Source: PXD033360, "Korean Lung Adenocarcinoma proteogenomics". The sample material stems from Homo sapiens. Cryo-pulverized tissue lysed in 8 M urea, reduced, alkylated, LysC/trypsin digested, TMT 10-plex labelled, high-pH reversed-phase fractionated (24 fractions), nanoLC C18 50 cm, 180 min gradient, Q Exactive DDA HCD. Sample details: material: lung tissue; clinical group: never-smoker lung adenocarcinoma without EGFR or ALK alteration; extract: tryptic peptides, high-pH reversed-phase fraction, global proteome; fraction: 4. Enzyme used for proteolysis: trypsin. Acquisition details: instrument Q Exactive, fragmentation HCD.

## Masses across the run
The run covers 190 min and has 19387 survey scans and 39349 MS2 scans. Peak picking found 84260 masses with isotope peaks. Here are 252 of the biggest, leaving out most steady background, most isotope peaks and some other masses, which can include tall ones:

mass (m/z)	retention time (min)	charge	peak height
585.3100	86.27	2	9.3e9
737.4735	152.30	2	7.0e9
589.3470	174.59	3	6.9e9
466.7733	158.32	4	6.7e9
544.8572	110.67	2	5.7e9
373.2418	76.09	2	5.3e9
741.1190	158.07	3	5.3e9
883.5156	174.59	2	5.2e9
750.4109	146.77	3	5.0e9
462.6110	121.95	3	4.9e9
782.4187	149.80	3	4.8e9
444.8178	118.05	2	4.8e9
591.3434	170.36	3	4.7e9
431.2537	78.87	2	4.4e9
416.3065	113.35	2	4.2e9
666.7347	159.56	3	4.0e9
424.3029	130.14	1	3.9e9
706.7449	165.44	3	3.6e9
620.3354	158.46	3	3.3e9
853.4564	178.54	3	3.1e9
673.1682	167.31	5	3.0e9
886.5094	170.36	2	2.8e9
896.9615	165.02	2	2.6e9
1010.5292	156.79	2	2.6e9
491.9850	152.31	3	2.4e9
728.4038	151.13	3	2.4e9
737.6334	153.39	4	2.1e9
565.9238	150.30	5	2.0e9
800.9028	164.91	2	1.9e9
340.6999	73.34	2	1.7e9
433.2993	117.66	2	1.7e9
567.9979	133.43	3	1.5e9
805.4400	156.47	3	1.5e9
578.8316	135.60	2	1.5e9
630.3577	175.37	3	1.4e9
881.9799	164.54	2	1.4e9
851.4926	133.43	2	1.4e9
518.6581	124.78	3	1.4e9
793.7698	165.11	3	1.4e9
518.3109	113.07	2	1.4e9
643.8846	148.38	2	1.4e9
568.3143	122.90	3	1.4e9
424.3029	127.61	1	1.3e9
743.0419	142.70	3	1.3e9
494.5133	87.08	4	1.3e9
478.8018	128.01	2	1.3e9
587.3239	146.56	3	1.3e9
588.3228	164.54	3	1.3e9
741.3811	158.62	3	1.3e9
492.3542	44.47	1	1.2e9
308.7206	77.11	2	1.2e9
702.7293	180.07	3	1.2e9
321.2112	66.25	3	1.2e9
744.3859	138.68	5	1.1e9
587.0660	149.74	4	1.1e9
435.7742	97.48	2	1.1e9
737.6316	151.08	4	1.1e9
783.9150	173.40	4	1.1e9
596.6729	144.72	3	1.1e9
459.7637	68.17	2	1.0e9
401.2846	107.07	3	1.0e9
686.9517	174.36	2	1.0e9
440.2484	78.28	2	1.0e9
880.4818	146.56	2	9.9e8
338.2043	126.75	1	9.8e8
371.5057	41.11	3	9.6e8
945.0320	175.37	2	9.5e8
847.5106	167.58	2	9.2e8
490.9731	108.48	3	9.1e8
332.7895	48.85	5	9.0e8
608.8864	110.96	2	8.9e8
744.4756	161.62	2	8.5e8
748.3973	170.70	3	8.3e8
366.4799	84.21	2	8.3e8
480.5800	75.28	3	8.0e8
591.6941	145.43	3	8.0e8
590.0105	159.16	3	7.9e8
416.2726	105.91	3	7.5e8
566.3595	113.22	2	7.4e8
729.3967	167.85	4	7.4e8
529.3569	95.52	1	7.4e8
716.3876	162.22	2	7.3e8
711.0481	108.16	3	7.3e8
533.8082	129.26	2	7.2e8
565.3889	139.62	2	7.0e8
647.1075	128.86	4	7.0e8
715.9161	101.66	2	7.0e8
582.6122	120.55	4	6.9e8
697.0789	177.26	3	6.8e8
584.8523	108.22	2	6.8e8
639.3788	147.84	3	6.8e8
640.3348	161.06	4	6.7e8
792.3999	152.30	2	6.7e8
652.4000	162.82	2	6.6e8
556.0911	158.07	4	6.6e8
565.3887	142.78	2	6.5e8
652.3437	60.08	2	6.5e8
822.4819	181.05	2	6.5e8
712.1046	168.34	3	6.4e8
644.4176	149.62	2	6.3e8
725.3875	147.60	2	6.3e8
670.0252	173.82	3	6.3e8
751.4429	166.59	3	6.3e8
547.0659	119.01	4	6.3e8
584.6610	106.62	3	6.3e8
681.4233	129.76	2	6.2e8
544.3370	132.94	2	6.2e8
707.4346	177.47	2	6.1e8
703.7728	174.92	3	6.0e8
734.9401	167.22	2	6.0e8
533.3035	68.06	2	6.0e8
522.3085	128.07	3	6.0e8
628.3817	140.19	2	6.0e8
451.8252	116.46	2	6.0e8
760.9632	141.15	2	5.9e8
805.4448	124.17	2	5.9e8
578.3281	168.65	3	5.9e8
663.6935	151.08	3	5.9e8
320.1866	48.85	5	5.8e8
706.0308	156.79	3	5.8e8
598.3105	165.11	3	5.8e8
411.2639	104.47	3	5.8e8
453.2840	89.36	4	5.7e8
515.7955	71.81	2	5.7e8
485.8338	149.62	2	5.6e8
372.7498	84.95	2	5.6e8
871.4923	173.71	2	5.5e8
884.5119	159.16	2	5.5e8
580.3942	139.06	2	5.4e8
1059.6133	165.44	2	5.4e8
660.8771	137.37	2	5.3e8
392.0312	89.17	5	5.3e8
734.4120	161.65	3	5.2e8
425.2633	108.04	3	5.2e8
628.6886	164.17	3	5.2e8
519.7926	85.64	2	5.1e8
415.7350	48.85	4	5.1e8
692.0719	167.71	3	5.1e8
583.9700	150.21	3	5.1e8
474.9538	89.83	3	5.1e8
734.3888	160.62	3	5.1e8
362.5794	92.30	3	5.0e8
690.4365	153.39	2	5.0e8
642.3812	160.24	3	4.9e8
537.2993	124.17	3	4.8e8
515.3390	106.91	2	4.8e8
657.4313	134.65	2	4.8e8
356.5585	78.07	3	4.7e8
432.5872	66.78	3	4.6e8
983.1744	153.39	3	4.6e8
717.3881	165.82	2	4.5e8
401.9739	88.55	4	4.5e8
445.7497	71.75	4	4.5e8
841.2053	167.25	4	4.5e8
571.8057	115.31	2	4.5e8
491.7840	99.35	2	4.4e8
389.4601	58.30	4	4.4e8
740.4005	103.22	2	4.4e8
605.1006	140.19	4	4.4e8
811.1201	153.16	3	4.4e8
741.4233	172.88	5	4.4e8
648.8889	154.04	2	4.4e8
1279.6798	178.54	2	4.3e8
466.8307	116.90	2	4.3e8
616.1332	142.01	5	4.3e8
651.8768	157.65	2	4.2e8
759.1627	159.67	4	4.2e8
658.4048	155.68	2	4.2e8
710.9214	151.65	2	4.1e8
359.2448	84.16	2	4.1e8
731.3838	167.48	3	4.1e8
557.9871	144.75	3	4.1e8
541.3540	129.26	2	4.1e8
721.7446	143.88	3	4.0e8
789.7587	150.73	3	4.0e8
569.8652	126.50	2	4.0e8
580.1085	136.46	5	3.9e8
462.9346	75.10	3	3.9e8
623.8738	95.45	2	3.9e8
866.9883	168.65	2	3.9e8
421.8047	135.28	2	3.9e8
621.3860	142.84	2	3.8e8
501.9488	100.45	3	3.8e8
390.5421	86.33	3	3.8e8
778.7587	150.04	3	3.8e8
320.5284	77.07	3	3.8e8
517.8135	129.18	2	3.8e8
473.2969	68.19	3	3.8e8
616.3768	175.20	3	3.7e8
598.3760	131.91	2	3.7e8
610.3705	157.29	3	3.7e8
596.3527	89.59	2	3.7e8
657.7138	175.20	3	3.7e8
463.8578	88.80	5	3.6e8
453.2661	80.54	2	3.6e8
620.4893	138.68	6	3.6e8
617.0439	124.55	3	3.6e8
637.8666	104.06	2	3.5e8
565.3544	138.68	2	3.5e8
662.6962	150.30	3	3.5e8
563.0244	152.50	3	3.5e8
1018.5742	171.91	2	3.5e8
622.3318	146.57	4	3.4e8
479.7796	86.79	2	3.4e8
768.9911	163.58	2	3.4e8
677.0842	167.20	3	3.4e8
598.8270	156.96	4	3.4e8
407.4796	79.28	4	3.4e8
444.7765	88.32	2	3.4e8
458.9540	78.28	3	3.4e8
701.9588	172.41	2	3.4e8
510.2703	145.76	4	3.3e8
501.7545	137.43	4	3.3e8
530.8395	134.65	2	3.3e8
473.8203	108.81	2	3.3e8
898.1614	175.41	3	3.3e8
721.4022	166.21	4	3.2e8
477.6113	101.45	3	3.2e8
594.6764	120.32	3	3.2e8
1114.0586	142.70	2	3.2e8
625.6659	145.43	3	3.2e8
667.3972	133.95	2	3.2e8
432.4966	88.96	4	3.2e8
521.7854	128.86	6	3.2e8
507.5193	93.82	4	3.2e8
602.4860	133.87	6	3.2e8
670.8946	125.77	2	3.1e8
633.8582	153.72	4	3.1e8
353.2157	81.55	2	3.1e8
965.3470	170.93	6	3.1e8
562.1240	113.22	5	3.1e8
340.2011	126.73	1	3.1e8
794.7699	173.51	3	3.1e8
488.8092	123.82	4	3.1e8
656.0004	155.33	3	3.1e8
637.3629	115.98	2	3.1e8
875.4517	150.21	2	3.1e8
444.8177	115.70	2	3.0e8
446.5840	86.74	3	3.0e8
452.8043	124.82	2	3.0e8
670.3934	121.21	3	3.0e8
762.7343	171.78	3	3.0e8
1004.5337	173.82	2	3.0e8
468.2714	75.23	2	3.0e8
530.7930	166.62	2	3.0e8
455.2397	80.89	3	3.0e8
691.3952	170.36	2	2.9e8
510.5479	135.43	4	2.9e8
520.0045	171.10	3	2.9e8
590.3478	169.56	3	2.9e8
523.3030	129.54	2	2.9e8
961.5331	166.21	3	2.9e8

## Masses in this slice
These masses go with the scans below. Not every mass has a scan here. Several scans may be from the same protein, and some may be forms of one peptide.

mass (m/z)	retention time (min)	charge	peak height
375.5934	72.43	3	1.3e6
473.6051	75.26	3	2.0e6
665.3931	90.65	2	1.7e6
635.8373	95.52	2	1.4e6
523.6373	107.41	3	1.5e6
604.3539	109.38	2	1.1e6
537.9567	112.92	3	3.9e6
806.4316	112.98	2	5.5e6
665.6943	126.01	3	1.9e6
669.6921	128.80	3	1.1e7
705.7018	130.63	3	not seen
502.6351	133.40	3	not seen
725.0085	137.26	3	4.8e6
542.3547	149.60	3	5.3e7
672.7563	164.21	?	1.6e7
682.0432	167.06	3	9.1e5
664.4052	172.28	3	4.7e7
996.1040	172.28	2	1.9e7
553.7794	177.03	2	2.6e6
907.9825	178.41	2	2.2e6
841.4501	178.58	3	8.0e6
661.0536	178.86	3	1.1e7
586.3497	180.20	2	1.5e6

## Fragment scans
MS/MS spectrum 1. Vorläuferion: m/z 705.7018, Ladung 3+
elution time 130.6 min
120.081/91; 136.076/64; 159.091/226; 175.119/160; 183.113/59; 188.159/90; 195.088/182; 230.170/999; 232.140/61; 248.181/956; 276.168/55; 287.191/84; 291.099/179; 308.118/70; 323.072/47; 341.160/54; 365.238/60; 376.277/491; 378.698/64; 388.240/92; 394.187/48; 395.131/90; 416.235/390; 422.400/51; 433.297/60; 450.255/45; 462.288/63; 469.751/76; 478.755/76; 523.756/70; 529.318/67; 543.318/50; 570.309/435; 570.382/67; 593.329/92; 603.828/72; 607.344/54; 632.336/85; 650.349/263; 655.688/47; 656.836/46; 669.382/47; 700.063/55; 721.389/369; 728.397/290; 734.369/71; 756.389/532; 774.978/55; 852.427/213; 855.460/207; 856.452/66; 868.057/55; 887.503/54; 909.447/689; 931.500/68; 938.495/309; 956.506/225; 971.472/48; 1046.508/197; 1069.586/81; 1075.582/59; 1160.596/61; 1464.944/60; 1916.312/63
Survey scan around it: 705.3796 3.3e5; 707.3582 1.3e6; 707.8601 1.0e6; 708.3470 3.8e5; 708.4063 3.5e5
Match: [TMT6plex]-GEPGWVTIHGMAGC[Carbamidomethyl]GK[TMT6plex]
Conf.: 99%
Protein: Apoptotic protease-activating factor 1 (APAF1, O14727)
Peak labels: 376.28: y1 +K[TMT6plex], 433.30: y2 +G, 593.33: y3 +C[Carbamidomethyl], 650.35: y4 +G, 721.39: y5 +A, 852.43: y6 +M, 909.45: y7 +G, 1046.51: y8 +H, 523.76: y8^2, 287.19: b1 +[TMT6plex]-G, 416.24: b2 +E, 570.31: b4 +PG, 756.39: b5 +W, 855.46: b6 +V, 956.51: b7 +T, 1069.59: b8 +I, 603.83: b9^2 +H, 632.34: b10^2 +G, 938.50: b7-18, 388.24: a2, 728.40: a5, 195.09: HG internal, 341.16: PGW internal, 159.09: immonium W, 230.17: cleaved tag

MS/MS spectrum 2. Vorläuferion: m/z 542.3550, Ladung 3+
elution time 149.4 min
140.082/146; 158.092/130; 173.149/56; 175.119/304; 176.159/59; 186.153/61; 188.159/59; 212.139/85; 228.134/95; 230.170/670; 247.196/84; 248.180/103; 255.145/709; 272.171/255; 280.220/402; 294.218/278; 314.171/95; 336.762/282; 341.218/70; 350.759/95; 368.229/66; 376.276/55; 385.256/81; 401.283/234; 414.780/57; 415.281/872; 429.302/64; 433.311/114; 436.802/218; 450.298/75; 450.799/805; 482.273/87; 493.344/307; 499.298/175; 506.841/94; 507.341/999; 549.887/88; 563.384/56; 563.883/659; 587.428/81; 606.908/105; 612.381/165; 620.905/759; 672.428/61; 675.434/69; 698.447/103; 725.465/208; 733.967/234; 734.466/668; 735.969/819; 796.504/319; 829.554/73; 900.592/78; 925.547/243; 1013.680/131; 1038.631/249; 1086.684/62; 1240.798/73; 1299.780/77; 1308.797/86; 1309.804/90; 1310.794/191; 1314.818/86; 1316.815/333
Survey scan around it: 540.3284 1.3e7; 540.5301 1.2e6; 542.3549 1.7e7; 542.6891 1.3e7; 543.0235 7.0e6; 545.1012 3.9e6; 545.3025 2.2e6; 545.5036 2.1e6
Match: [TMT6plex]-K[TMT6plex]IEALLNLPR
Conf.: 99%
Protein: Complex I assembly factor TIMMDC1, mitochondrial (TIMMDC1, Q9NPL8)
Peak labels: 175.12: y1 +R, 272.17: y2 +P, 385.26: y3 +L, 499.30: y4 +N, 612.38: y5 +L, 725.47: y6 +L, 796.50: y7 +A, 925.55: y8 +E, 1038.63: y9 +I, 587.43: b1 +[TMT6plex]-K[TMT6plex], 294.22: b1^2, 350.76: b2^2 +I, 829.55: b3 +E, 415.28: b3^2, 900.59: b4 +A, 450.80: b4^2, 1013.68: b5 +L, 507.34: b5^2, 563.88: b6^2 +L, 1240.80: b7 +N, 620.91: b7^2, 158.09: y1-17, 255.15: y2-17, 368.23: y3-17, 482.27: y4-17, 228.13: LN internal, 314.17: IEA internal, 341.22: LLN internal, 230.17: cleaved tag

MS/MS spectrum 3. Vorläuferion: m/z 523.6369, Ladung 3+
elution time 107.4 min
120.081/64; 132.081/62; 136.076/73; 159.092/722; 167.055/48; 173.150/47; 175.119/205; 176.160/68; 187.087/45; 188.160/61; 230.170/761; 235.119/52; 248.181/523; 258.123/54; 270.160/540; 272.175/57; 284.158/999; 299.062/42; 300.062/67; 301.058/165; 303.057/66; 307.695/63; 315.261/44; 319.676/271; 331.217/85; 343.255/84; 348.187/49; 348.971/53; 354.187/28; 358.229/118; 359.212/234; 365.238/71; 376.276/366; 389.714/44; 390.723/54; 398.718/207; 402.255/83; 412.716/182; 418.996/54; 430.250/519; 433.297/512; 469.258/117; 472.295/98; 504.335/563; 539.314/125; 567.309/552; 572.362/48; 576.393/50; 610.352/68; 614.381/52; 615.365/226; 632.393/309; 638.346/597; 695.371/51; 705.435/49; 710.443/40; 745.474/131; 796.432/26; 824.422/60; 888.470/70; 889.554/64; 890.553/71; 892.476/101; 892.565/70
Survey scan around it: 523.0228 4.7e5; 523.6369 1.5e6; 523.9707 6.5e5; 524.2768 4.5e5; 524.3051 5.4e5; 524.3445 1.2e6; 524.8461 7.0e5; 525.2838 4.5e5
Match: [TMT6plex]-EAHAWLQAGK[TMT6plex]
Conf.: 99%
Protein: SH3 domain and tetratricopeptide repeat-containing protein 1 (SH3TC1, Q8TE82)
Peak labels: 376.28: y1 +K[TMT6plex], 433.30: y2 +G, 504.34: y3 +A, 632.39: y4 +Q, 745.47: y5 +L, 359.21: b1 +[TMT6plex]-E, 430.25: b2 +A, 567.31: b3 +H, 284.16: b3^2, 638.35: b4 +A, 319.68: b4^2, 824.42: b5 +W, 412.72: b5^2, 469.26: b6^2 +L, 614.38: y4-18, 615.37: y4-17, 331.22: a1, 402.26: a2, 539.31: a3, 610.35: a4, 796.43: a5, 258.12: AW internal, 159.09: immonium W, 230.17: cleaved tag

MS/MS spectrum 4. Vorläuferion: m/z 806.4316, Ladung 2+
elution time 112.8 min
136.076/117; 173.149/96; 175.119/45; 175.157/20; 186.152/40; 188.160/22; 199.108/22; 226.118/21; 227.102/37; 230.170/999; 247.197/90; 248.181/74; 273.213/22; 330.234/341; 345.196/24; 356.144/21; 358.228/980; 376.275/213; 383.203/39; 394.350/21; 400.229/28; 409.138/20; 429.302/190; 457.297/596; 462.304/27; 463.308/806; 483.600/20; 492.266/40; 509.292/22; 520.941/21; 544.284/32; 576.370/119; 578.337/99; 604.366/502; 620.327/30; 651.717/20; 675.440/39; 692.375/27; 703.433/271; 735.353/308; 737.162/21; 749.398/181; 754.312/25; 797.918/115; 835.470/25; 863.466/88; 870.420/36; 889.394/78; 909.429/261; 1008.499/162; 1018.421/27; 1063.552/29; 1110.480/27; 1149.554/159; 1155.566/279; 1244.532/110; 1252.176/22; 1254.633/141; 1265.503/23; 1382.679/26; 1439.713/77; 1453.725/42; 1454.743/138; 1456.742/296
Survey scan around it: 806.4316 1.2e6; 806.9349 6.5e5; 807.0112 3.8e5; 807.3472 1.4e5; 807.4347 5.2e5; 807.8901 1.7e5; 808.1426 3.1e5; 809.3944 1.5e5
Match: [TMT6plex]-QVFVC[Carbamidomethyl]GNDSK[TMT6plex]
Conf.: 99%
Protein: Metalloreductase STEAP4 (STEAP4, Q687X5)
Peak labels: 376.28: y1 +K[TMT6plex], 463.31: y2 +S, 578.34: y3 +D, 692.38: y4 +N, 749.40: y5 +G, 909.43: y6 +C[Carbamidomethyl], 1008.50: y7 +V, 1155.57: y8 +F, 1254.63: y9 +V, 358.23: b1 +[TMT6plex]-Q, 457.30: b2 +V, 604.37: b3 +F, 703.43: b4 +V, 863.47: b5 +C[Carbamidomethyl], 1149.55: b8 +GND, 330.23: a1, 429.30: a2, 576.37: a3, 675.44: a4, 835.47: a5, 797.92: precursor-17^2, 230.17: cleaved tag

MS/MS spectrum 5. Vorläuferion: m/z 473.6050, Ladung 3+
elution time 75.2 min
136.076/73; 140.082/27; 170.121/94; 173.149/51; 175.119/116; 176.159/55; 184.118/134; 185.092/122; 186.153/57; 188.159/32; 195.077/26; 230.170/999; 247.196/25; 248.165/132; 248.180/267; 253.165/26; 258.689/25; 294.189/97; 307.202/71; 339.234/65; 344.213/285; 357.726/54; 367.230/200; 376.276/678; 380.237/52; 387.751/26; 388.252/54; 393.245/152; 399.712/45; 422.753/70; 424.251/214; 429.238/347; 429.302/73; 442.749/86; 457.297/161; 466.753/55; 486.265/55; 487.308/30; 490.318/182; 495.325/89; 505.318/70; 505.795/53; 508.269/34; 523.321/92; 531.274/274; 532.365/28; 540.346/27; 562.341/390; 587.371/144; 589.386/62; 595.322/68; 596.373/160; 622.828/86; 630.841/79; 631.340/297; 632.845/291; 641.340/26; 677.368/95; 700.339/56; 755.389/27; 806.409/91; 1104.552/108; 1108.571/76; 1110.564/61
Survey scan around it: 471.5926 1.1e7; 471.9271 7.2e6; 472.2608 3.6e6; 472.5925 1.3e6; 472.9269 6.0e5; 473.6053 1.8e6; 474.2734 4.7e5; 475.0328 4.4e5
Match: [TMT6plex]-NLREDGEK[TMT6plex]
Conf.: 99%
Protein: Guanine nucleotide-binding protein G(i) subunit alpha-2 (GNAI2, P04899) (or a close relative)
Peak labels: 376.28: y1 +K[TMT6plex], 505.32: y2 +E, 253.17: y2^2, 562.34: y3 +G, 677.37: y4 +D, 806.41: y5 +E, 344.21: b1 +[TMT6plex]-N, 457.30: b2 +L, 307.20: b3^2 +R, 429.24: b5^2 +ED, 487.31: y2-18, 596.37: b3-17, 429.30: a2, 230.17: cleaved tag

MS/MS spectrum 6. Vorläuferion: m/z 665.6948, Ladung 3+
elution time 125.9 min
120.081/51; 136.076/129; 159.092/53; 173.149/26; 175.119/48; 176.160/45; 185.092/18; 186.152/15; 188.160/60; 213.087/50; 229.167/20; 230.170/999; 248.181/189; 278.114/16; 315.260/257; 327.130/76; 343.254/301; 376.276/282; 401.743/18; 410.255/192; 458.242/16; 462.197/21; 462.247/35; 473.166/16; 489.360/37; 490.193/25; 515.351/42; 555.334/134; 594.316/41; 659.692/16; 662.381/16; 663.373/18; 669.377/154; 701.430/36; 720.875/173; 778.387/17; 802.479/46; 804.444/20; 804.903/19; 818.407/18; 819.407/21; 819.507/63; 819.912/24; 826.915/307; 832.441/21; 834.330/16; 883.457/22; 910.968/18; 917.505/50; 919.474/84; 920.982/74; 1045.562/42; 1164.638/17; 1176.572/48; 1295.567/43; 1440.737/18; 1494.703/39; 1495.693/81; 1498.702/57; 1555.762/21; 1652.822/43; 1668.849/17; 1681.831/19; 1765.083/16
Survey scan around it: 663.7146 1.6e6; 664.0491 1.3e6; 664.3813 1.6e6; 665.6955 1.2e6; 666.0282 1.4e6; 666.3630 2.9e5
Match: [TMT6plex]-LPDNYTQDTWRK[TMT6plex]
Conf.: 99%
Protein: Cullin-4A (CUL4A, Q13619)
Peak labels: 376.28: y1 +K[TMT6plex], 819.51: y4 +TWR, 410.26: y4^2, 1440.74: y9, 720.88: y9^2, 1555.76: y10 +D, 778.39: y10^2, 1652.82: y11 +P, 826.92: y11^2, 343.25: b1 +[TMT6plex]-L, 555.33: b3 +PD, 669.38: b4 +N, 832.44: b5 +Y, 1176.57: b8 +TQD, 515.35: y2-17, 701.43: y3-17, 802.48: y4-17, 401.74: y4-17^2, 917.51: y5-17, 1045.56: y6-17, 818.41: y11-17^2, 315.26: a1, 804.44: a5, 659.69: precursor-18^3, 185.09: PD-28 internal, 213.09: PD internal, 278.11: NY internal, 327.13: PDN internal, 490.19: PDNY internal, 136.08: immonium Y, 159.09: immonium W, 230.17: cleaved tag

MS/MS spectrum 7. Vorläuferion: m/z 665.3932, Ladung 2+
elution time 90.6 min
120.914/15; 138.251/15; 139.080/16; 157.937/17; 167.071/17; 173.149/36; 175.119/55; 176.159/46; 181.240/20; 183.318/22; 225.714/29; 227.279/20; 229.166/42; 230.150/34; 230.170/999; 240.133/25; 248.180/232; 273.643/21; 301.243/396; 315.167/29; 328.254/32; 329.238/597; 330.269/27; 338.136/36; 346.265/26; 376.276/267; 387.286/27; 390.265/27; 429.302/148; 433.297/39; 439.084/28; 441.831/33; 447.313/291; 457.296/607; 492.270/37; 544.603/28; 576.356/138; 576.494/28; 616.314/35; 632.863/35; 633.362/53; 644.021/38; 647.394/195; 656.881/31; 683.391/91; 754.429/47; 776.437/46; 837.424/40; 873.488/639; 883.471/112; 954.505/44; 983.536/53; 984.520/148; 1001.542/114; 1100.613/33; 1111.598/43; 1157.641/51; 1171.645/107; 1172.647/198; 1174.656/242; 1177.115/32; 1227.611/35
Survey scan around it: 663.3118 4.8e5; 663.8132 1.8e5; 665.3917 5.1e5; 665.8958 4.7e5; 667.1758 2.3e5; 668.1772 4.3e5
Match: [TMT6plex]-VQPEAQ[Deamidated]AK[TMT6plex]
Conf.: 99%
Protein: Proteasome activator complex subunit 1 (PSME1, Q06323)
Peak labels: 376.28: y1 +K[TMT6plex], 447.31: y2 +A, 576.36: y3 +Q[Deamidated], 647.39: y4 +A, 776.44: y5 +E, 873.49: y6 +P, 1001.54: y7 +Q, 329.24: b1 +[TMT6plex]-V, 457.30: b2 +Q, 683.39: b4 +PE, 754.43: b5 +A, 883.47: b6 +Q[Deamidated], 954.51: b7 +A, 983.54: y7-18, 984.52: y7-17, 492.27: y7-18^2, 301.24: a1, 429.30: a2, 656.88: precursor-17^2, 230.17: cleaved tag

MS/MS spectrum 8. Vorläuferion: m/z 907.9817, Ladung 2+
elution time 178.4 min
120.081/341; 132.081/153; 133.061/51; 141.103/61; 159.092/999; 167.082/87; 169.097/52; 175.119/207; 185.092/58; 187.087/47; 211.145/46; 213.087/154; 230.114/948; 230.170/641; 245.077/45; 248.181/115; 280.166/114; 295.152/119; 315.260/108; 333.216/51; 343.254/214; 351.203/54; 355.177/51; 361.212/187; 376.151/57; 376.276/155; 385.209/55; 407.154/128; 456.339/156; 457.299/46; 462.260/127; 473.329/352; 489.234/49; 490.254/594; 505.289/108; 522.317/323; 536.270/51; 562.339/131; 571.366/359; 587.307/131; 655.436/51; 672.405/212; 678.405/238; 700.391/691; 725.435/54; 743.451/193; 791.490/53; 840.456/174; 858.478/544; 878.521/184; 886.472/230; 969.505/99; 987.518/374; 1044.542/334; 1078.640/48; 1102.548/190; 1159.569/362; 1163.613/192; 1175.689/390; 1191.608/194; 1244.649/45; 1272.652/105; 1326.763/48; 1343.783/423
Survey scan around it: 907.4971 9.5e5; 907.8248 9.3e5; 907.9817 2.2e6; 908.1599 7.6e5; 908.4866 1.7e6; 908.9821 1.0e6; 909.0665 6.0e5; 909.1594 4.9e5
Match: [TMT6plex]-ILDTADEN[Deamidated]GLLSLPN
Conf.: 99%
Protein: Endoplasmic reticulum lectin 1 (ERLEC1, Q96DZ1)
Peak labels: 133.06: y1 +N, 230.11: y2 +P, 343.25: b1 +[TMT6plex]-I, 456.34: b2 +L, 571.37: b3 +D, 743.45: b5 +TA, 858.48: b6 +D, 987.52: b7 +E, 1102.55: b8 +N[Deamidated], 1159.57: b9 +G, 1272.65: b10 +L, 213.09: y2-17, 725.44: b5-18, 969.51: b7-18, 315.26: a1, 230.17: cleaved tag

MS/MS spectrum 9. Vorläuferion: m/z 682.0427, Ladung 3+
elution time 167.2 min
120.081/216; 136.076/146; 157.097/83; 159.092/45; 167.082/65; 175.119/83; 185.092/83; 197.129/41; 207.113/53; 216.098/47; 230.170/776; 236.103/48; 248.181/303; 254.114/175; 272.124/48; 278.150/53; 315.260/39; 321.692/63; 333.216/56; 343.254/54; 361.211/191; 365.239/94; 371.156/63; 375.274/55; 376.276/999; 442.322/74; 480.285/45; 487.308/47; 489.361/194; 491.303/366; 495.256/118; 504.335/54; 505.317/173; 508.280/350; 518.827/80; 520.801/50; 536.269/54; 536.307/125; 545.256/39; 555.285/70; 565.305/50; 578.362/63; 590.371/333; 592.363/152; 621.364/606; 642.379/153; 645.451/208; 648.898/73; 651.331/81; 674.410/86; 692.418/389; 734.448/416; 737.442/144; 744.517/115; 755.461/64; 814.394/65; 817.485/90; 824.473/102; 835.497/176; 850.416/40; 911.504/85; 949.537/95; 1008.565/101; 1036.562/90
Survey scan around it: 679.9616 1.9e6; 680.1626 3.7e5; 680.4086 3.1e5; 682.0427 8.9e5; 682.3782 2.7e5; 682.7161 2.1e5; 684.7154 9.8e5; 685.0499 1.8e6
Match: [TMT6plex]-MFLITNSPSSFVDK[TMT6plex]
Conf.: 99%
Protein: 5'-nucleotidase domain-containing protein 3 (NT5DC3, Q86UY8)
Peak labels: 376.28: y1 +K[TMT6plex], 491.30: y2 +D, 590.37: y3 +V, 737.44: y4 +F, 824.47: y5 +S, 911.50: y6 +S, 1008.57: y7 +P, 361.21: b1 +[TMT6plex]-M, 508.28: b2 +F, 621.36: b3 +L, 734.45: b4 +I, 835.50: b5 +T, 949.54: b6 +N, 1036.56: b7 +S, 817.49: b5-18, 333.22: a1, 480.29: a2, 157.10: SP-28 internal, 167.08: SP-18 internal, 185.09: SP internal, 216.10: TN internal, 254.11: SPS-18 internal, 272.12: SPS internal, 120.08: immonium F, 230.17: cleaved tag

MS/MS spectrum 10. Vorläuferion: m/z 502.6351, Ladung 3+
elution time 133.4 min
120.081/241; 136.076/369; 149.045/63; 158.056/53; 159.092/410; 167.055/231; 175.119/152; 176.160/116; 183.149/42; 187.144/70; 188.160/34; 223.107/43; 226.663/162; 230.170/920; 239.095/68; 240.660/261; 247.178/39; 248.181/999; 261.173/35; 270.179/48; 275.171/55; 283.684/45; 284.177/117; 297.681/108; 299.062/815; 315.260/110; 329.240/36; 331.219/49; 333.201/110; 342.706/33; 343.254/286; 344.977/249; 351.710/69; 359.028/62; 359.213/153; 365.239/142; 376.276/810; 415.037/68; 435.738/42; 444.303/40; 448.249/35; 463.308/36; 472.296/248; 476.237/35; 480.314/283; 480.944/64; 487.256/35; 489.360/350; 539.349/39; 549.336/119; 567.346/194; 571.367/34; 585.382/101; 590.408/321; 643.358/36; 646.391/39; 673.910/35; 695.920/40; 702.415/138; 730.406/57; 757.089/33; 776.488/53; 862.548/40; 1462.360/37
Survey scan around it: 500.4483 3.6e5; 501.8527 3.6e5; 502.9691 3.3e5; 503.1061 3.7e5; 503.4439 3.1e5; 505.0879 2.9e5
Match: [TMT6plex]-LHSYWTLK[TMT6plex]
Conf.: 99%
Protein: Peregrin (BRPF1, P55201)
Peak labels: 376.28: y1 +K[TMT6plex], 489.36: y2 +L, 590.41: y3 +T, 776.49: y4 +W, 343.25: b1 +[TMT6plex]-L, 480.31: b2 +H, 240.66: b2^2, 567.35: b3 +S, 284.18: b3^2, 730.41: b4 +Y, 549.34: b3-18, 275.17: b3-18^2, 315.26: a1, 539.35: a3, 702.42: a4, 136.08: immonium Y, 159.09: immonium W, 230.17: cleaved tag

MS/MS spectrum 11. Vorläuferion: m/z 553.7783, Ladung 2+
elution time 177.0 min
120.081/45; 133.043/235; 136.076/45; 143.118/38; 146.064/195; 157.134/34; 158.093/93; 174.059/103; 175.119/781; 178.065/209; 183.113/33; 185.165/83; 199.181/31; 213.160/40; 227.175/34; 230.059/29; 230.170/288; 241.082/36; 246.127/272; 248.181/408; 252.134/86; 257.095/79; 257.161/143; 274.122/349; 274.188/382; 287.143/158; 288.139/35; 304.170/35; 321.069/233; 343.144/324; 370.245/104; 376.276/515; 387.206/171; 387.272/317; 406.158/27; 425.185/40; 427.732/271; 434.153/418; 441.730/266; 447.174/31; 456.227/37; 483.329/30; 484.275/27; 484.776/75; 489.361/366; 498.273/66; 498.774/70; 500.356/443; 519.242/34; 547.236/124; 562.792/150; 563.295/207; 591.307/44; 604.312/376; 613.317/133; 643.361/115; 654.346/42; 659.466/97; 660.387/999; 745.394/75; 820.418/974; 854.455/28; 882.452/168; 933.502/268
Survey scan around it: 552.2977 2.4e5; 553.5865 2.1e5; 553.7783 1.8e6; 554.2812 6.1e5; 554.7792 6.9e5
Match: [Acetyl]-MLC[Carbamidomethyl]C[Carbamidomethyl]LLVR
Conf.: 99%
Protein: Isoform 8 of Dysferlin (DYSF, O75923-8)
Peak labels: 175.12: y1 +R, 274.19: y2 +V, 387.27: y3 +L, 500.36: y4 +L, 660.39: y5 +C[Carbamidomethyl], 820.42: y6 +C[Carbamidomethyl], 933.50: y7 +L, 174.06: b1 +[Acetyl]-M, 287.14: b2 +L, 447.17: b3 +C[Carbamidomethyl], 158.09: y1-17, 257.16: y2-17, 370.25: y3-17, 483.33: y4-17, 643.36: y5-17, 146.06: a1, 185.17: LV-28 internal, 199.18: LL-28 internal, 213.16: LV internal, 227.18: LL internal, 246.13: LC[Carbamidomethyl]-28 internal, 274.12: LC[Carbamidomethyl] internal, 321.07: C[Carbamidomethyl]C[Carbamidomethyl] internal, 387.21: C[Carbamidomethyl]LL internal, 434.15: LC[Carbamidomethyl]C[Carbamidomethyl] internal, 547.24: LC[Carbamidomethyl]C[Carbamidomethyl]L internal, 133.04: immonium C(cam)

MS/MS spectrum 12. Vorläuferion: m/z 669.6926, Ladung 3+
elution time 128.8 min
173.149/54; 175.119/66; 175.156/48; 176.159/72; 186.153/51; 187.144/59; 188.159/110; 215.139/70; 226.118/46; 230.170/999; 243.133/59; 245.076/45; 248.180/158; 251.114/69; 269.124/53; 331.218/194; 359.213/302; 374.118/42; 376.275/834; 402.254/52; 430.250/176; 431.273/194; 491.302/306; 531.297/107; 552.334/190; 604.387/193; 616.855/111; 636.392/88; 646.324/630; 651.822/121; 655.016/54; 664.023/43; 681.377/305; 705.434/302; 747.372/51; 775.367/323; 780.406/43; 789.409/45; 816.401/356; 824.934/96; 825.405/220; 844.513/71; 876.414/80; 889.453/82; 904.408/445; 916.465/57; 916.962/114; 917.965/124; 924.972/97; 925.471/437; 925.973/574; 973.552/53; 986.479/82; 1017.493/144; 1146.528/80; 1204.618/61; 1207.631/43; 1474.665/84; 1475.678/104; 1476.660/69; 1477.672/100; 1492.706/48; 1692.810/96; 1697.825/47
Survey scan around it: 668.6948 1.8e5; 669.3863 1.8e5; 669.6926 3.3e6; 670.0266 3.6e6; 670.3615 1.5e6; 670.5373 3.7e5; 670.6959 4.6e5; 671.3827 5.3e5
Match: [TMT6plex]-EATDEELERTLDK[TMT6plex]
Conf.: 99%
Protein: Cullin-4A (CUL4A, Q13619)
Peak labels: 376.28: y1 +K[TMT6plex], 491.30: y2 +D, 604.39: y3 +L, 705.43: y4 +T, 431.27: y5^2 +R, 552.33: y7^2 +LE, 616.86: y8^2 +E, 681.38: y9^2 +E, 789.41: y11^2 +TD, 824.93: y12^2 +A, 359.21: b1 +[TMT6plex]-E, 430.25: b2 +A, 531.30: b3 +T, 646.32: b4 +D, 775.37: b5 +E, 904.41: b6 +E, 1017.49: b7 +L, 1146.53: b8 +E, 651.82: b9^2 +R, 816.40: b12^2 +TLD, 844.51: y5-17, 973.55: y6-17, 780.41: y11-18^2, 331.22: a1, 402.25: a2, 747.37: a5, 876.41: a6, 664.02: precursor-17^3, 187.14: TL-28 internal, 215.14: TL internal, 243.13: EL internal, 245.08: DE internal, 374.12: DEE internal, 230.17: cleaved tag

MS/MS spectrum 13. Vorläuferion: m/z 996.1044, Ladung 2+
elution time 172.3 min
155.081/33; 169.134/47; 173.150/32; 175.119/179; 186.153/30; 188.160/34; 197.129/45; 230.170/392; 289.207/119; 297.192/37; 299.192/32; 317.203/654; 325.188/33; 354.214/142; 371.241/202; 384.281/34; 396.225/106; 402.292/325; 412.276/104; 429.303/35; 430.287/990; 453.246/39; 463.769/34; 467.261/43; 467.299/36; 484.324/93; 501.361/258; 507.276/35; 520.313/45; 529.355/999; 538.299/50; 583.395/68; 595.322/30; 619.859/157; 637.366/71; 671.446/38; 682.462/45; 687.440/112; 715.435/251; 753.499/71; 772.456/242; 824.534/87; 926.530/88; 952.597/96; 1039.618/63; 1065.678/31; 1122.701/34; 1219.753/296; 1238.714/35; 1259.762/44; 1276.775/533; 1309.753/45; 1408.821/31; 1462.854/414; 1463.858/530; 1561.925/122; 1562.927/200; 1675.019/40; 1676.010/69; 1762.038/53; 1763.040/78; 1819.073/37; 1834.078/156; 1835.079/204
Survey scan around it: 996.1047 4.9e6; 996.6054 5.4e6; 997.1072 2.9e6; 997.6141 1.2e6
Match: [TMT6plex]-SLVWGPGLQAAVVLPVR
Conf.: 99%
Protein: Protein O-glucosyltransferase 3 (POGLUT3, Q7Z4H8)
Peak labels: 175.12: y1 +R, 371.24: y3 +PV, 484.32: y4 +L, 583.40: y5 +V, 682.46: y6 +V, 753.50: y7 +A, 824.53: y8 +A, 952.60: y9 +Q, 1065.68: y10 +L, 1122.70: y11 +G, 1219.75: y12 +P, 1276.78: y13 +G, 1462.85: y14 +W, 1561.93: y15 +V, 1675.02: y16 +L, 317.20: b1 +[TMT6plex]-S, 430.29: b2 +L, 529.36: b3 +V, 715.44: b4 +W, 772.46: b5 +G, 926.53: b7 +PG, 1039.62: b8 +L, 1238.71: b10 +QA, 1309.75: b11 +A, 1408.82: b12 +V, 354.21: y3-17, 467.30: y4-17, 412.28: b2-18, 289.21: a1, 402.29: a2, 501.36: a3, 687.44: a4, 155.08: GP internal, 169.13: PV-28 internal, 197.13: PV internal, 325.19: GPGL internal, 396.23: PGLQ internal, 467.26: PGLQA internal, 538.30: PGLQAA internal, 230.17: cleaved tag, 1463.86: y14 M+1, 1562.93: y15 M+1, 1676.01: y16 M+1

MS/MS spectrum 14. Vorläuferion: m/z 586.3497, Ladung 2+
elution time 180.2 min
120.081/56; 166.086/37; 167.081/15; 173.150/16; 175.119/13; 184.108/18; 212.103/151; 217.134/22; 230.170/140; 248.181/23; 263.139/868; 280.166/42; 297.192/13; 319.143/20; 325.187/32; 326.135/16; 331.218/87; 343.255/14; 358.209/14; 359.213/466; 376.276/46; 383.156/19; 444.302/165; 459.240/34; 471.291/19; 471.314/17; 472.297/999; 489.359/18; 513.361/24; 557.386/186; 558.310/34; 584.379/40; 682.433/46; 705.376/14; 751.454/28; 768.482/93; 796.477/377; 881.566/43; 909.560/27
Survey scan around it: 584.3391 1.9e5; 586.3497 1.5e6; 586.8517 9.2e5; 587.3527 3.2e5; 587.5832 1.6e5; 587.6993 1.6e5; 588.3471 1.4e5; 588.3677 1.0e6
Match: [TMT6plex]-ELIPNIPF
Conf.: 98%
Protein: Pyruvate carboxylase, mitochondrial (PC, P11498)
Peak labels: 166.09: y1 +F, 263.14: y2 +P, 359.21: b1 +[TMT6plex]-E, 472.30: b2 +L, 682.43: b4 +IP, 796.48: b5 +N, 909.56: b6 +I, 358.21: y3-18, 331.22: a1, 444.30: a2, 557.39: a3, 768.48: a5, 881.57: a6, 184.11: PN-28 internal, 212.10: PN internal, 325.19: IPN internal, 120.08: immonium F, 230.17: cleaved tag

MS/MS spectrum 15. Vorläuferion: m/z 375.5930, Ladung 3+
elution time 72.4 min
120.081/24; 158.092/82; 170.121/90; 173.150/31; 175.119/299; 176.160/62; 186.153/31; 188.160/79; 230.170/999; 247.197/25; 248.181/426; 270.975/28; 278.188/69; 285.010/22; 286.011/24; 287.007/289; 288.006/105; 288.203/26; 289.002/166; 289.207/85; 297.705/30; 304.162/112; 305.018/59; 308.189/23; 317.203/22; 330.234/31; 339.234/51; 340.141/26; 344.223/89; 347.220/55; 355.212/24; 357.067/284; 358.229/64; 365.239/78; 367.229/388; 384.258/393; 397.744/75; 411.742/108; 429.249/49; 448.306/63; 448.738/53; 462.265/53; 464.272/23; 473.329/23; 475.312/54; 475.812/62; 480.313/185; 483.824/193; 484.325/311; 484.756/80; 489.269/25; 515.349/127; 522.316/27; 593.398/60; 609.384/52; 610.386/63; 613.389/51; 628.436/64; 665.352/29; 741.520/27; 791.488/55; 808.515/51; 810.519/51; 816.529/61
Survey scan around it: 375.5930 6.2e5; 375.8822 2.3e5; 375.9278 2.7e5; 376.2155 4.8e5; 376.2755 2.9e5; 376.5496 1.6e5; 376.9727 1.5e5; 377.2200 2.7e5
Match: unknown

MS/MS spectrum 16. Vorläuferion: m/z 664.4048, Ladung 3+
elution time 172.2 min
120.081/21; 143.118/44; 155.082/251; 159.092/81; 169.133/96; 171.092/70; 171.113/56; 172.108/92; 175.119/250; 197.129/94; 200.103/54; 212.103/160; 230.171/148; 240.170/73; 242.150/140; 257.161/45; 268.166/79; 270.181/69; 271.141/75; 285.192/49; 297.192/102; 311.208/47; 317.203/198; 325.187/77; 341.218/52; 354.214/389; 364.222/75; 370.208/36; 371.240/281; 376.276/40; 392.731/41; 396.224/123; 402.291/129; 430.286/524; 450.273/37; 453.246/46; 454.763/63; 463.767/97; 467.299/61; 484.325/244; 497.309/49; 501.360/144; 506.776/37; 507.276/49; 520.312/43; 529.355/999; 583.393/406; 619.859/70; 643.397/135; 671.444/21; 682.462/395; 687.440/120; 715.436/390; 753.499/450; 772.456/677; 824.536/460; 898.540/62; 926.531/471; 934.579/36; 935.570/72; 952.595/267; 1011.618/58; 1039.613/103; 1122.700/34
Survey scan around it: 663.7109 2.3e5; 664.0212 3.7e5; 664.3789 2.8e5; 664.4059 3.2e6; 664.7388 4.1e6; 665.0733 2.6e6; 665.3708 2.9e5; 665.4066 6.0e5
Same neutral mass as scan 13, in a different charge state and at about the same time. Shared peaks include that scan's y3, y4, y5, y6, y7, y8, y9 and y11.
Match: [TMT6plex]-SLVWGPGLQAAVVLPVR
Conf.: 99%
Protein: Protein O-glucosyltransferase 3 (POGLUT3, Q7Z4H8)
Peak labels: 175.12: y1 +R, 371.24: y3 +PV, 484.33: y4 +L, 583.39: y5 +V, 682.46: y6 +V, 753.50: y7 +A, 824.54: y8 +A, 952.60: y9 +Q, 1122.70: y11 +GL, 317.20: b1 +[TMT6plex]-S, 430.29: b2 +L, 529.36: b3 +V, 715.44: b4 +W, 772.46: b5 +G, 926.53: b7 +PG, 1039.61: b8 +L, 257.16: y2-17, 354.21: y3-17, 467.30: y4-17, 935.57: y9-17, 402.29: a2, 501.36: a3, 687.44: a4, 898.54: a7, 1011.62: a8, 143.12: GL-28 internal, 155.08: GP internal, 169.13: PV-28 internal, 171.11: GL internal, 172.11: QA-28 internal, 197.13: PV internal, 200.10: QA internal, 212.10: GPG internal, 242.15: LQ internal, 268.17: PGL internal, 270.18: AVV internal, 271.14: QAA internal, 325.19: GPGL internal, 341.22: AAVV internal, 370.21: GLQA internal, 396.22: PGLQ internal, 159.09: immonium W, 230.17: cleaved tag

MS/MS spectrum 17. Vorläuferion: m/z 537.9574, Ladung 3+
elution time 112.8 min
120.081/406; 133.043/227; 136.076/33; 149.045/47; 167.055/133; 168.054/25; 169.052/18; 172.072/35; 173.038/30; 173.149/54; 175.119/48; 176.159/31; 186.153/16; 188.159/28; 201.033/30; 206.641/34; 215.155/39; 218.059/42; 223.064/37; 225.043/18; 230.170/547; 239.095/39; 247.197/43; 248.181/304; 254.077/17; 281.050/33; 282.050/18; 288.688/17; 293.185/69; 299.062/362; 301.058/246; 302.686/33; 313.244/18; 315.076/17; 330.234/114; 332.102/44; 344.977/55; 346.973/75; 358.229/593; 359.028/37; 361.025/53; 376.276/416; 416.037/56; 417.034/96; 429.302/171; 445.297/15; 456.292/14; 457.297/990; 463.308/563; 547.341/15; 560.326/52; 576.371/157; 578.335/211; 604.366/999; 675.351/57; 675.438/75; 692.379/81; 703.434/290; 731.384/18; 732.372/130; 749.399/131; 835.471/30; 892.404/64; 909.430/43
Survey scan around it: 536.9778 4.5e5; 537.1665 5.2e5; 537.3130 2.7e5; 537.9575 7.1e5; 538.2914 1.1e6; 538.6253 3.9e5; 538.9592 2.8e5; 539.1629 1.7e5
The same neutral mass as scan 4, at another charge and at about the same time. Recurring here: scan 4's b3, b4, y1, y2, y3, y4, y5 and y6.
Match: [TMT6plex]-QVFVC[Carbamidomethyl]GNDSK[TMT6plex]
Conf.: 99%
Protein: Metalloreductase STEAP4 (STEAP4, Q687X5)
Peak labels: 376.28: y1 +K[TMT6plex], 463.31: y2 +S, 578.34: y3 +D, 692.38: y4 +N, 749.40: y5 +G, 909.43: y6 +C[Carbamidomethyl], 358.23: b1 +[TMT6plex]-Q, 457.30: b2 +V, 604.37: b3 +F, 703.43: b4 +V, 445.30: y2-18, 560.33: y3-18, 675.35: y4-17, 731.38: y5-18, 732.37: y5-17, 892.40: y6-17, 330.23: a1, 429.30: a2, 576.37: a3, 675.44: a4, 172.07: GN internal, 218.06: C[Carbamidomethyl]G internal, 332.10: C[Carbamidomethyl]GN internal, 120.08: immonium F, 133.04: immonium C(cam), 230.17: cleaved tag

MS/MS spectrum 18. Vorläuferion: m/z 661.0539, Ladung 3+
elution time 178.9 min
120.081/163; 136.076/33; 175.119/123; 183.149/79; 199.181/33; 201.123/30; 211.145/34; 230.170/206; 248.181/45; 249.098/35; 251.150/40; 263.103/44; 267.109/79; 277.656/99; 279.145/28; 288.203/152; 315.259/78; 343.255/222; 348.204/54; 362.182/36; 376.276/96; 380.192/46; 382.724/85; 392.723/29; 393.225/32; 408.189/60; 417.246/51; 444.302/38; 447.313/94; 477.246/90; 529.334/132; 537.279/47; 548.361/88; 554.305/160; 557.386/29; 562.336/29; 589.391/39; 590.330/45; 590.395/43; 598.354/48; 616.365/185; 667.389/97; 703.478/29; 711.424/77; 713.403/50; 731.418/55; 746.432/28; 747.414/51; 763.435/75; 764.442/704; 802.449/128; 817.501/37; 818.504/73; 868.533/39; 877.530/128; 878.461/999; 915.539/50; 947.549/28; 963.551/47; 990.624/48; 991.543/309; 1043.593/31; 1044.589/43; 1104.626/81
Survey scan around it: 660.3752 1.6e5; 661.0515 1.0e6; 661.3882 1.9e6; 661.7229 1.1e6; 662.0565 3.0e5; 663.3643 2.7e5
Match: [TMT6plex]-IWSFDLLLPLHELR
Conf.: 99%
Protein: Apoptotic protease-activating factor 1 (APAF1, O14727)
Peak labels: 175.12: y1 +R, 288.20: y2 +L, 417.25: y3 +E, 554.31: y4 +H, 277.66: y4^2, 667.39: y5 +L, 764.44: y6 +P, 382.72: y6^2, 877.53: y7 +L, 343.26: b1 +[TMT6plex]-I, 529.33: b2 +W, 616.37: b3 +S, 763.44: b4 +F, 878.46: b5 +D, 991.54: b6 +L, 1104.63: b7 +L, 537.28: y4-17, 746.43: y6-18, 747.41: y6-17, 598.35: b3-18, 315.26: a1, 963.55: a6, 183.15: LP-28 internal, 211.15: LP internal, 249.10: HE-18 internal, 251.15: LH internal, 263.10: FD internal, 267.11: HE internal, 348.20: PLH internal, 362.18: LHE-18 internal, 380.19: LHE internal, 477.25: PLHE internal, 590.33: PLHEL internal, 120.08: immonium F, 230.17: cleaved tag

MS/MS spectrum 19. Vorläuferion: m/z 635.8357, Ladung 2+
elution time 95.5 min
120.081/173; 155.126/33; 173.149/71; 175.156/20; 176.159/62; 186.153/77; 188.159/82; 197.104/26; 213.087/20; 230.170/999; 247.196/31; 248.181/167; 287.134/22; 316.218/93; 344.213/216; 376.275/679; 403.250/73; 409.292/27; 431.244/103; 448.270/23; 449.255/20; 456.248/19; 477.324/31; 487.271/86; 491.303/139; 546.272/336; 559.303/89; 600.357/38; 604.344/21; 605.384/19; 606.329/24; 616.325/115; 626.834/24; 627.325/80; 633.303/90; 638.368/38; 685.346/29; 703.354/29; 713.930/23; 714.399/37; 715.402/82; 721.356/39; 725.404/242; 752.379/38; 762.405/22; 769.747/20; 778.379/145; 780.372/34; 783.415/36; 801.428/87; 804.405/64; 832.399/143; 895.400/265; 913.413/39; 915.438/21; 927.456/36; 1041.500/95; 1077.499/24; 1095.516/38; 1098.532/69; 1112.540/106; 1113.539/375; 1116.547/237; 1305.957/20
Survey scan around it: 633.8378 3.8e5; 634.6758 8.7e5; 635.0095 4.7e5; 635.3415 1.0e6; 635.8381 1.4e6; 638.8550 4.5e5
Match: [TMT6plex]-NSDSFDK[TMT6plex]
Conf.: 99%
Protein: Protein-L-isoaspartate O-methyltransferase domain-containing protein 1 (PCMTD1, Q96MG8)
Peak labels: 376.28: y1 +K[TMT6plex], 491.30: y2 +D, 638.37: y3 +F, 725.40: y4 +S, 927.46: y6 +SD, 344.21: b1 +[TMT6plex]-N, 431.24: b2 +S, 546.27: b3 +D, 633.30: b4 +S, 780.37: b5 +F, 895.40: b6 +D, 316.22: a1, 403.25: a2, 752.38: a5, 626.83: precursor-18^2, 627.33: precursor-17^2, 120.08: immonium F, 230.17: cleaved tag
Probable second peptide in the scan: [TMT6plex]-QEINSHVEMQTK[TMT6plex], 3+, precursor 634.68. Ions: 477.32: y2, 487.27: b2, 600.36: b3, 605.38: y3, 714.40: b4, 801.43: b5

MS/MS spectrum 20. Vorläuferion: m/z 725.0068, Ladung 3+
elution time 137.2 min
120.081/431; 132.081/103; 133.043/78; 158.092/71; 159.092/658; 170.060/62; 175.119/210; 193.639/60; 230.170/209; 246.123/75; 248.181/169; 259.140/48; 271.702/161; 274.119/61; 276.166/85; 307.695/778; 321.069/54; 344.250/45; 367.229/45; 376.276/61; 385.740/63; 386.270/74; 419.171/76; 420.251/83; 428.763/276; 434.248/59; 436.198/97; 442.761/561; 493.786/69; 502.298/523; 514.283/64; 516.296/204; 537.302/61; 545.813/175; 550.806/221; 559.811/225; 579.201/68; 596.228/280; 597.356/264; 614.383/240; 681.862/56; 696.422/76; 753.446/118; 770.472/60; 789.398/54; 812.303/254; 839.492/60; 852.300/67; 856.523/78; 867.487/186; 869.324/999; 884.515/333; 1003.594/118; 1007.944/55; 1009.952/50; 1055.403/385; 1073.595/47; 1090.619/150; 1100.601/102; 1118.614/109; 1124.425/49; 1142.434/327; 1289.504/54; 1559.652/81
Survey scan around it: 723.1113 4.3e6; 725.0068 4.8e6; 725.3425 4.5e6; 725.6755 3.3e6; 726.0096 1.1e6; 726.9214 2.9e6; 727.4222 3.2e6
Match: [TMT6plex]-RLDVGNFSWGSEC[Carbamidomethyl]C[Carbamidomethyl]TR
Conf.: 99%
Protein: Small ribosomal subunit protein eS8 (RPS8, P62241)
Peak labels: 175.12: y1 +R, 276.17: y2 +T, 436.20: y3 +C[Carbamidomethyl], 596.23: y4 +C[Carbamidomethyl], 812.30: y6 +SE, 869.32: y7 +G, 1055.40: y8 +W, 1142.43: y9 +S, 1289.50: y10 +F, 386.27: b1 +[TMT6plex]-R, 193.64: b1^2, 614.38: b3 +LD, 307.70: b3^2, 770.47: b5 +VG, 385.74: b5^2, 884.52: b6 +N, 442.76: b6^2, 516.30: b7^2 +F, 1118.61: b8 +S, 559.81: b8^2, 789.40: b12^2, 158.09: y1-17, 259.14: y2-17, 419.17: y3-17, 579.20: y4-17, 852.30: y7-17, 1124.43: y9-18, 597.36: b3-17, 696.42: b4-17, 753.45: b5-17, 867.49: b6-17, 434.25: b6-17^2, 1100.60: b8-18, 550.81: b8-18^2, 856.52: a6, 1090.62: a8, 246.12: SW-28 internal, 274.12: SW internal, 321.07: C[Carbamidomethyl]C[Carbamidomethyl] internal, 120.08: immonium F, 133.04: immonium C(cam), 159.09: immonium W, 230.17: cleaved tag

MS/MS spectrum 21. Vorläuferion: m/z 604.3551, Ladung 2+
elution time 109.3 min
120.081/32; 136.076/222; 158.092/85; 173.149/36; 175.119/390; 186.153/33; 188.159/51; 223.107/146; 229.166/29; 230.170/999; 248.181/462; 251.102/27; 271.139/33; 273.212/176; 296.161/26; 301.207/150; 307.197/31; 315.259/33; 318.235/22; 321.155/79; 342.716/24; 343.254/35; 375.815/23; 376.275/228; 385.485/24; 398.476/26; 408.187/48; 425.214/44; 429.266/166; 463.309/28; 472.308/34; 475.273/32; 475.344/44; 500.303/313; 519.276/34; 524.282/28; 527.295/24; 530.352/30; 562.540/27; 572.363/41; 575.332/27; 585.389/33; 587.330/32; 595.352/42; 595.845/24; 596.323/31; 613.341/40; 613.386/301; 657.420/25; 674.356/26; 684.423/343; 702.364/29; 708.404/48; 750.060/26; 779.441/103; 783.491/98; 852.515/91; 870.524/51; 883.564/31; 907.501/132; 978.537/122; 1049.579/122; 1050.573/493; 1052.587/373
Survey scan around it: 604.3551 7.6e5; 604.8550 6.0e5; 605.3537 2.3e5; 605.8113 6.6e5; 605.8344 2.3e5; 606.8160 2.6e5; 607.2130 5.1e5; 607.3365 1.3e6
Match: [TMT6plex]-AQALAVSYR
Conf.: 99%
Protein: Inter-alpha-trypsin inhibitor heavy chain H5 (ITIH5, Q86UX2)
Peak labels: 175.12: y1 +R, 425.21: y3 +SY, 524.28: y4 +V, 708.40: y6 +LA, 779.44: y7 +A, 907.50: y8 +Q, 301.21: b1 +[TMT6plex]-A, 429.27: b2 +Q, 500.30: b3 +A, 613.39: b4 +L, 684.42: b5 +A, 783.49: b6 +V, 870.52: b7 +S, 158.09: y1-17, 321.16: y2-17, 408.19: y3-17, 852.52: b7-18, 273.21: a1, 472.31: a3, 585.39: a4, 595.35: precursor-18^2, 595.85: precursor-17^2, 223.11: SY-28 internal, 251.10: SY internal, 136.08: immonium Y, 230.17: cleaved tag

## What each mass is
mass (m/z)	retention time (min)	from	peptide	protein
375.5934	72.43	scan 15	unlabelled	-
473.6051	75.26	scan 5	[TMT6plex]-NLREDGEK[TMT6plex]	GNAI2 (or a close relative)
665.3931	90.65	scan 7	[TMT6plex]-VQPEAQ[Deamidated]AK[TMT6plex]	PSME1
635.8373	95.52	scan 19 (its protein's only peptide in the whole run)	[TMT6plex]-NSDSFDK[TMT6plex]	PCMTD1 (rests on one peptide)
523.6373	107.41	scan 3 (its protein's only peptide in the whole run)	[TMT6plex]-EAHAWLQAGK[TMT6plex]	SH3TC1 (rests on one peptide)
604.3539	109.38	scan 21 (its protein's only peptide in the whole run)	[TMT6plex]-AQALAVSYR	ITIH5 (rests on one peptide)
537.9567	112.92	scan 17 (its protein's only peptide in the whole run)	[TMT6plex]-QVFVC[Carbamidomethyl]GNDSK[TMT6plex]	STEAP4 (rests on one peptide)
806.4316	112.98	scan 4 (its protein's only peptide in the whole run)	[TMT6plex]-QVFVC[Carbamidomethyl]GNDSK[TMT6plex]	STEAP4 (rests on one peptide)
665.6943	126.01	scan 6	[TMT6plex]-LPDNYTQDTWRK[TMT6plex]	CUL4A
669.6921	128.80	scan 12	[TMT6plex]-EATDEELERTLDK[TMT6plex]	CUL4A
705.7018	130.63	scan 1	[TMT6plex]-GEPGWVTIHGMAGC[Carbamidomethyl]GK[TMT6plex]	APAF1
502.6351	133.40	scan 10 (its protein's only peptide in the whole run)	[TMT6plex]-LHSYWTLK[TMT6plex]	BRPF1 (rests on one peptide)
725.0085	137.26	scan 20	[TMT6plex]-RLDVGNFSWGSEC[Carbamidomethyl]C[Carbamidomethyl]TR	RPS8
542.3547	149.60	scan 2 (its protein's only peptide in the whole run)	[TMT6plex]-K[TMT6plex]IEALLNLPR	TIMMDC1 (rests on one peptide)
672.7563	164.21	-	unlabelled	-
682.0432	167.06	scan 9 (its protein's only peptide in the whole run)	[TMT6plex]-MFLITNSPSSFVDK[TMT6plex]	NT5DC3 (rests on one peptide)
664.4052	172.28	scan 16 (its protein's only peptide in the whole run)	[TMT6plex]-SLVWGPGLQAAVVLPVR	POGLUT3 (rests on one peptide)
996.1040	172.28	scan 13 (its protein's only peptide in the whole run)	[TMT6plex]-SLVWGPGLQAAVVLPVR	POGLUT3 (rests on one peptide)
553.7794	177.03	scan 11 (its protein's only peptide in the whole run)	[Acetyl]-MLC[Carbamidomethyl]C[Carbamidomethyl]LLVR	DYSF (rests on one peptide)
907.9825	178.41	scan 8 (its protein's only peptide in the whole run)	[TMT6plex]-ILDTADEN[Deamidated]GLLSLPN	ERLEC1 (rests on one peptide)
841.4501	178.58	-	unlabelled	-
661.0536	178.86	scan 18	[TMT6plex]-IWSFDLLLPLHELR	APAF1
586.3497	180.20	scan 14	[TMT6plex]-ELIPNIPF	PC

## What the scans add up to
- Scans 1 and 18: 2 peptides of Apoptotic protease-activating factor 1 (APAF1, O14727). These scans cover residues 145-160 and 1111-1124 of its 1248 residues.
- Scans 6 and 12: 2 peptides of Cullin-4A (CUL4A, Q13619). These scans cover residues 54-65 and 423-435 of its 759 residues.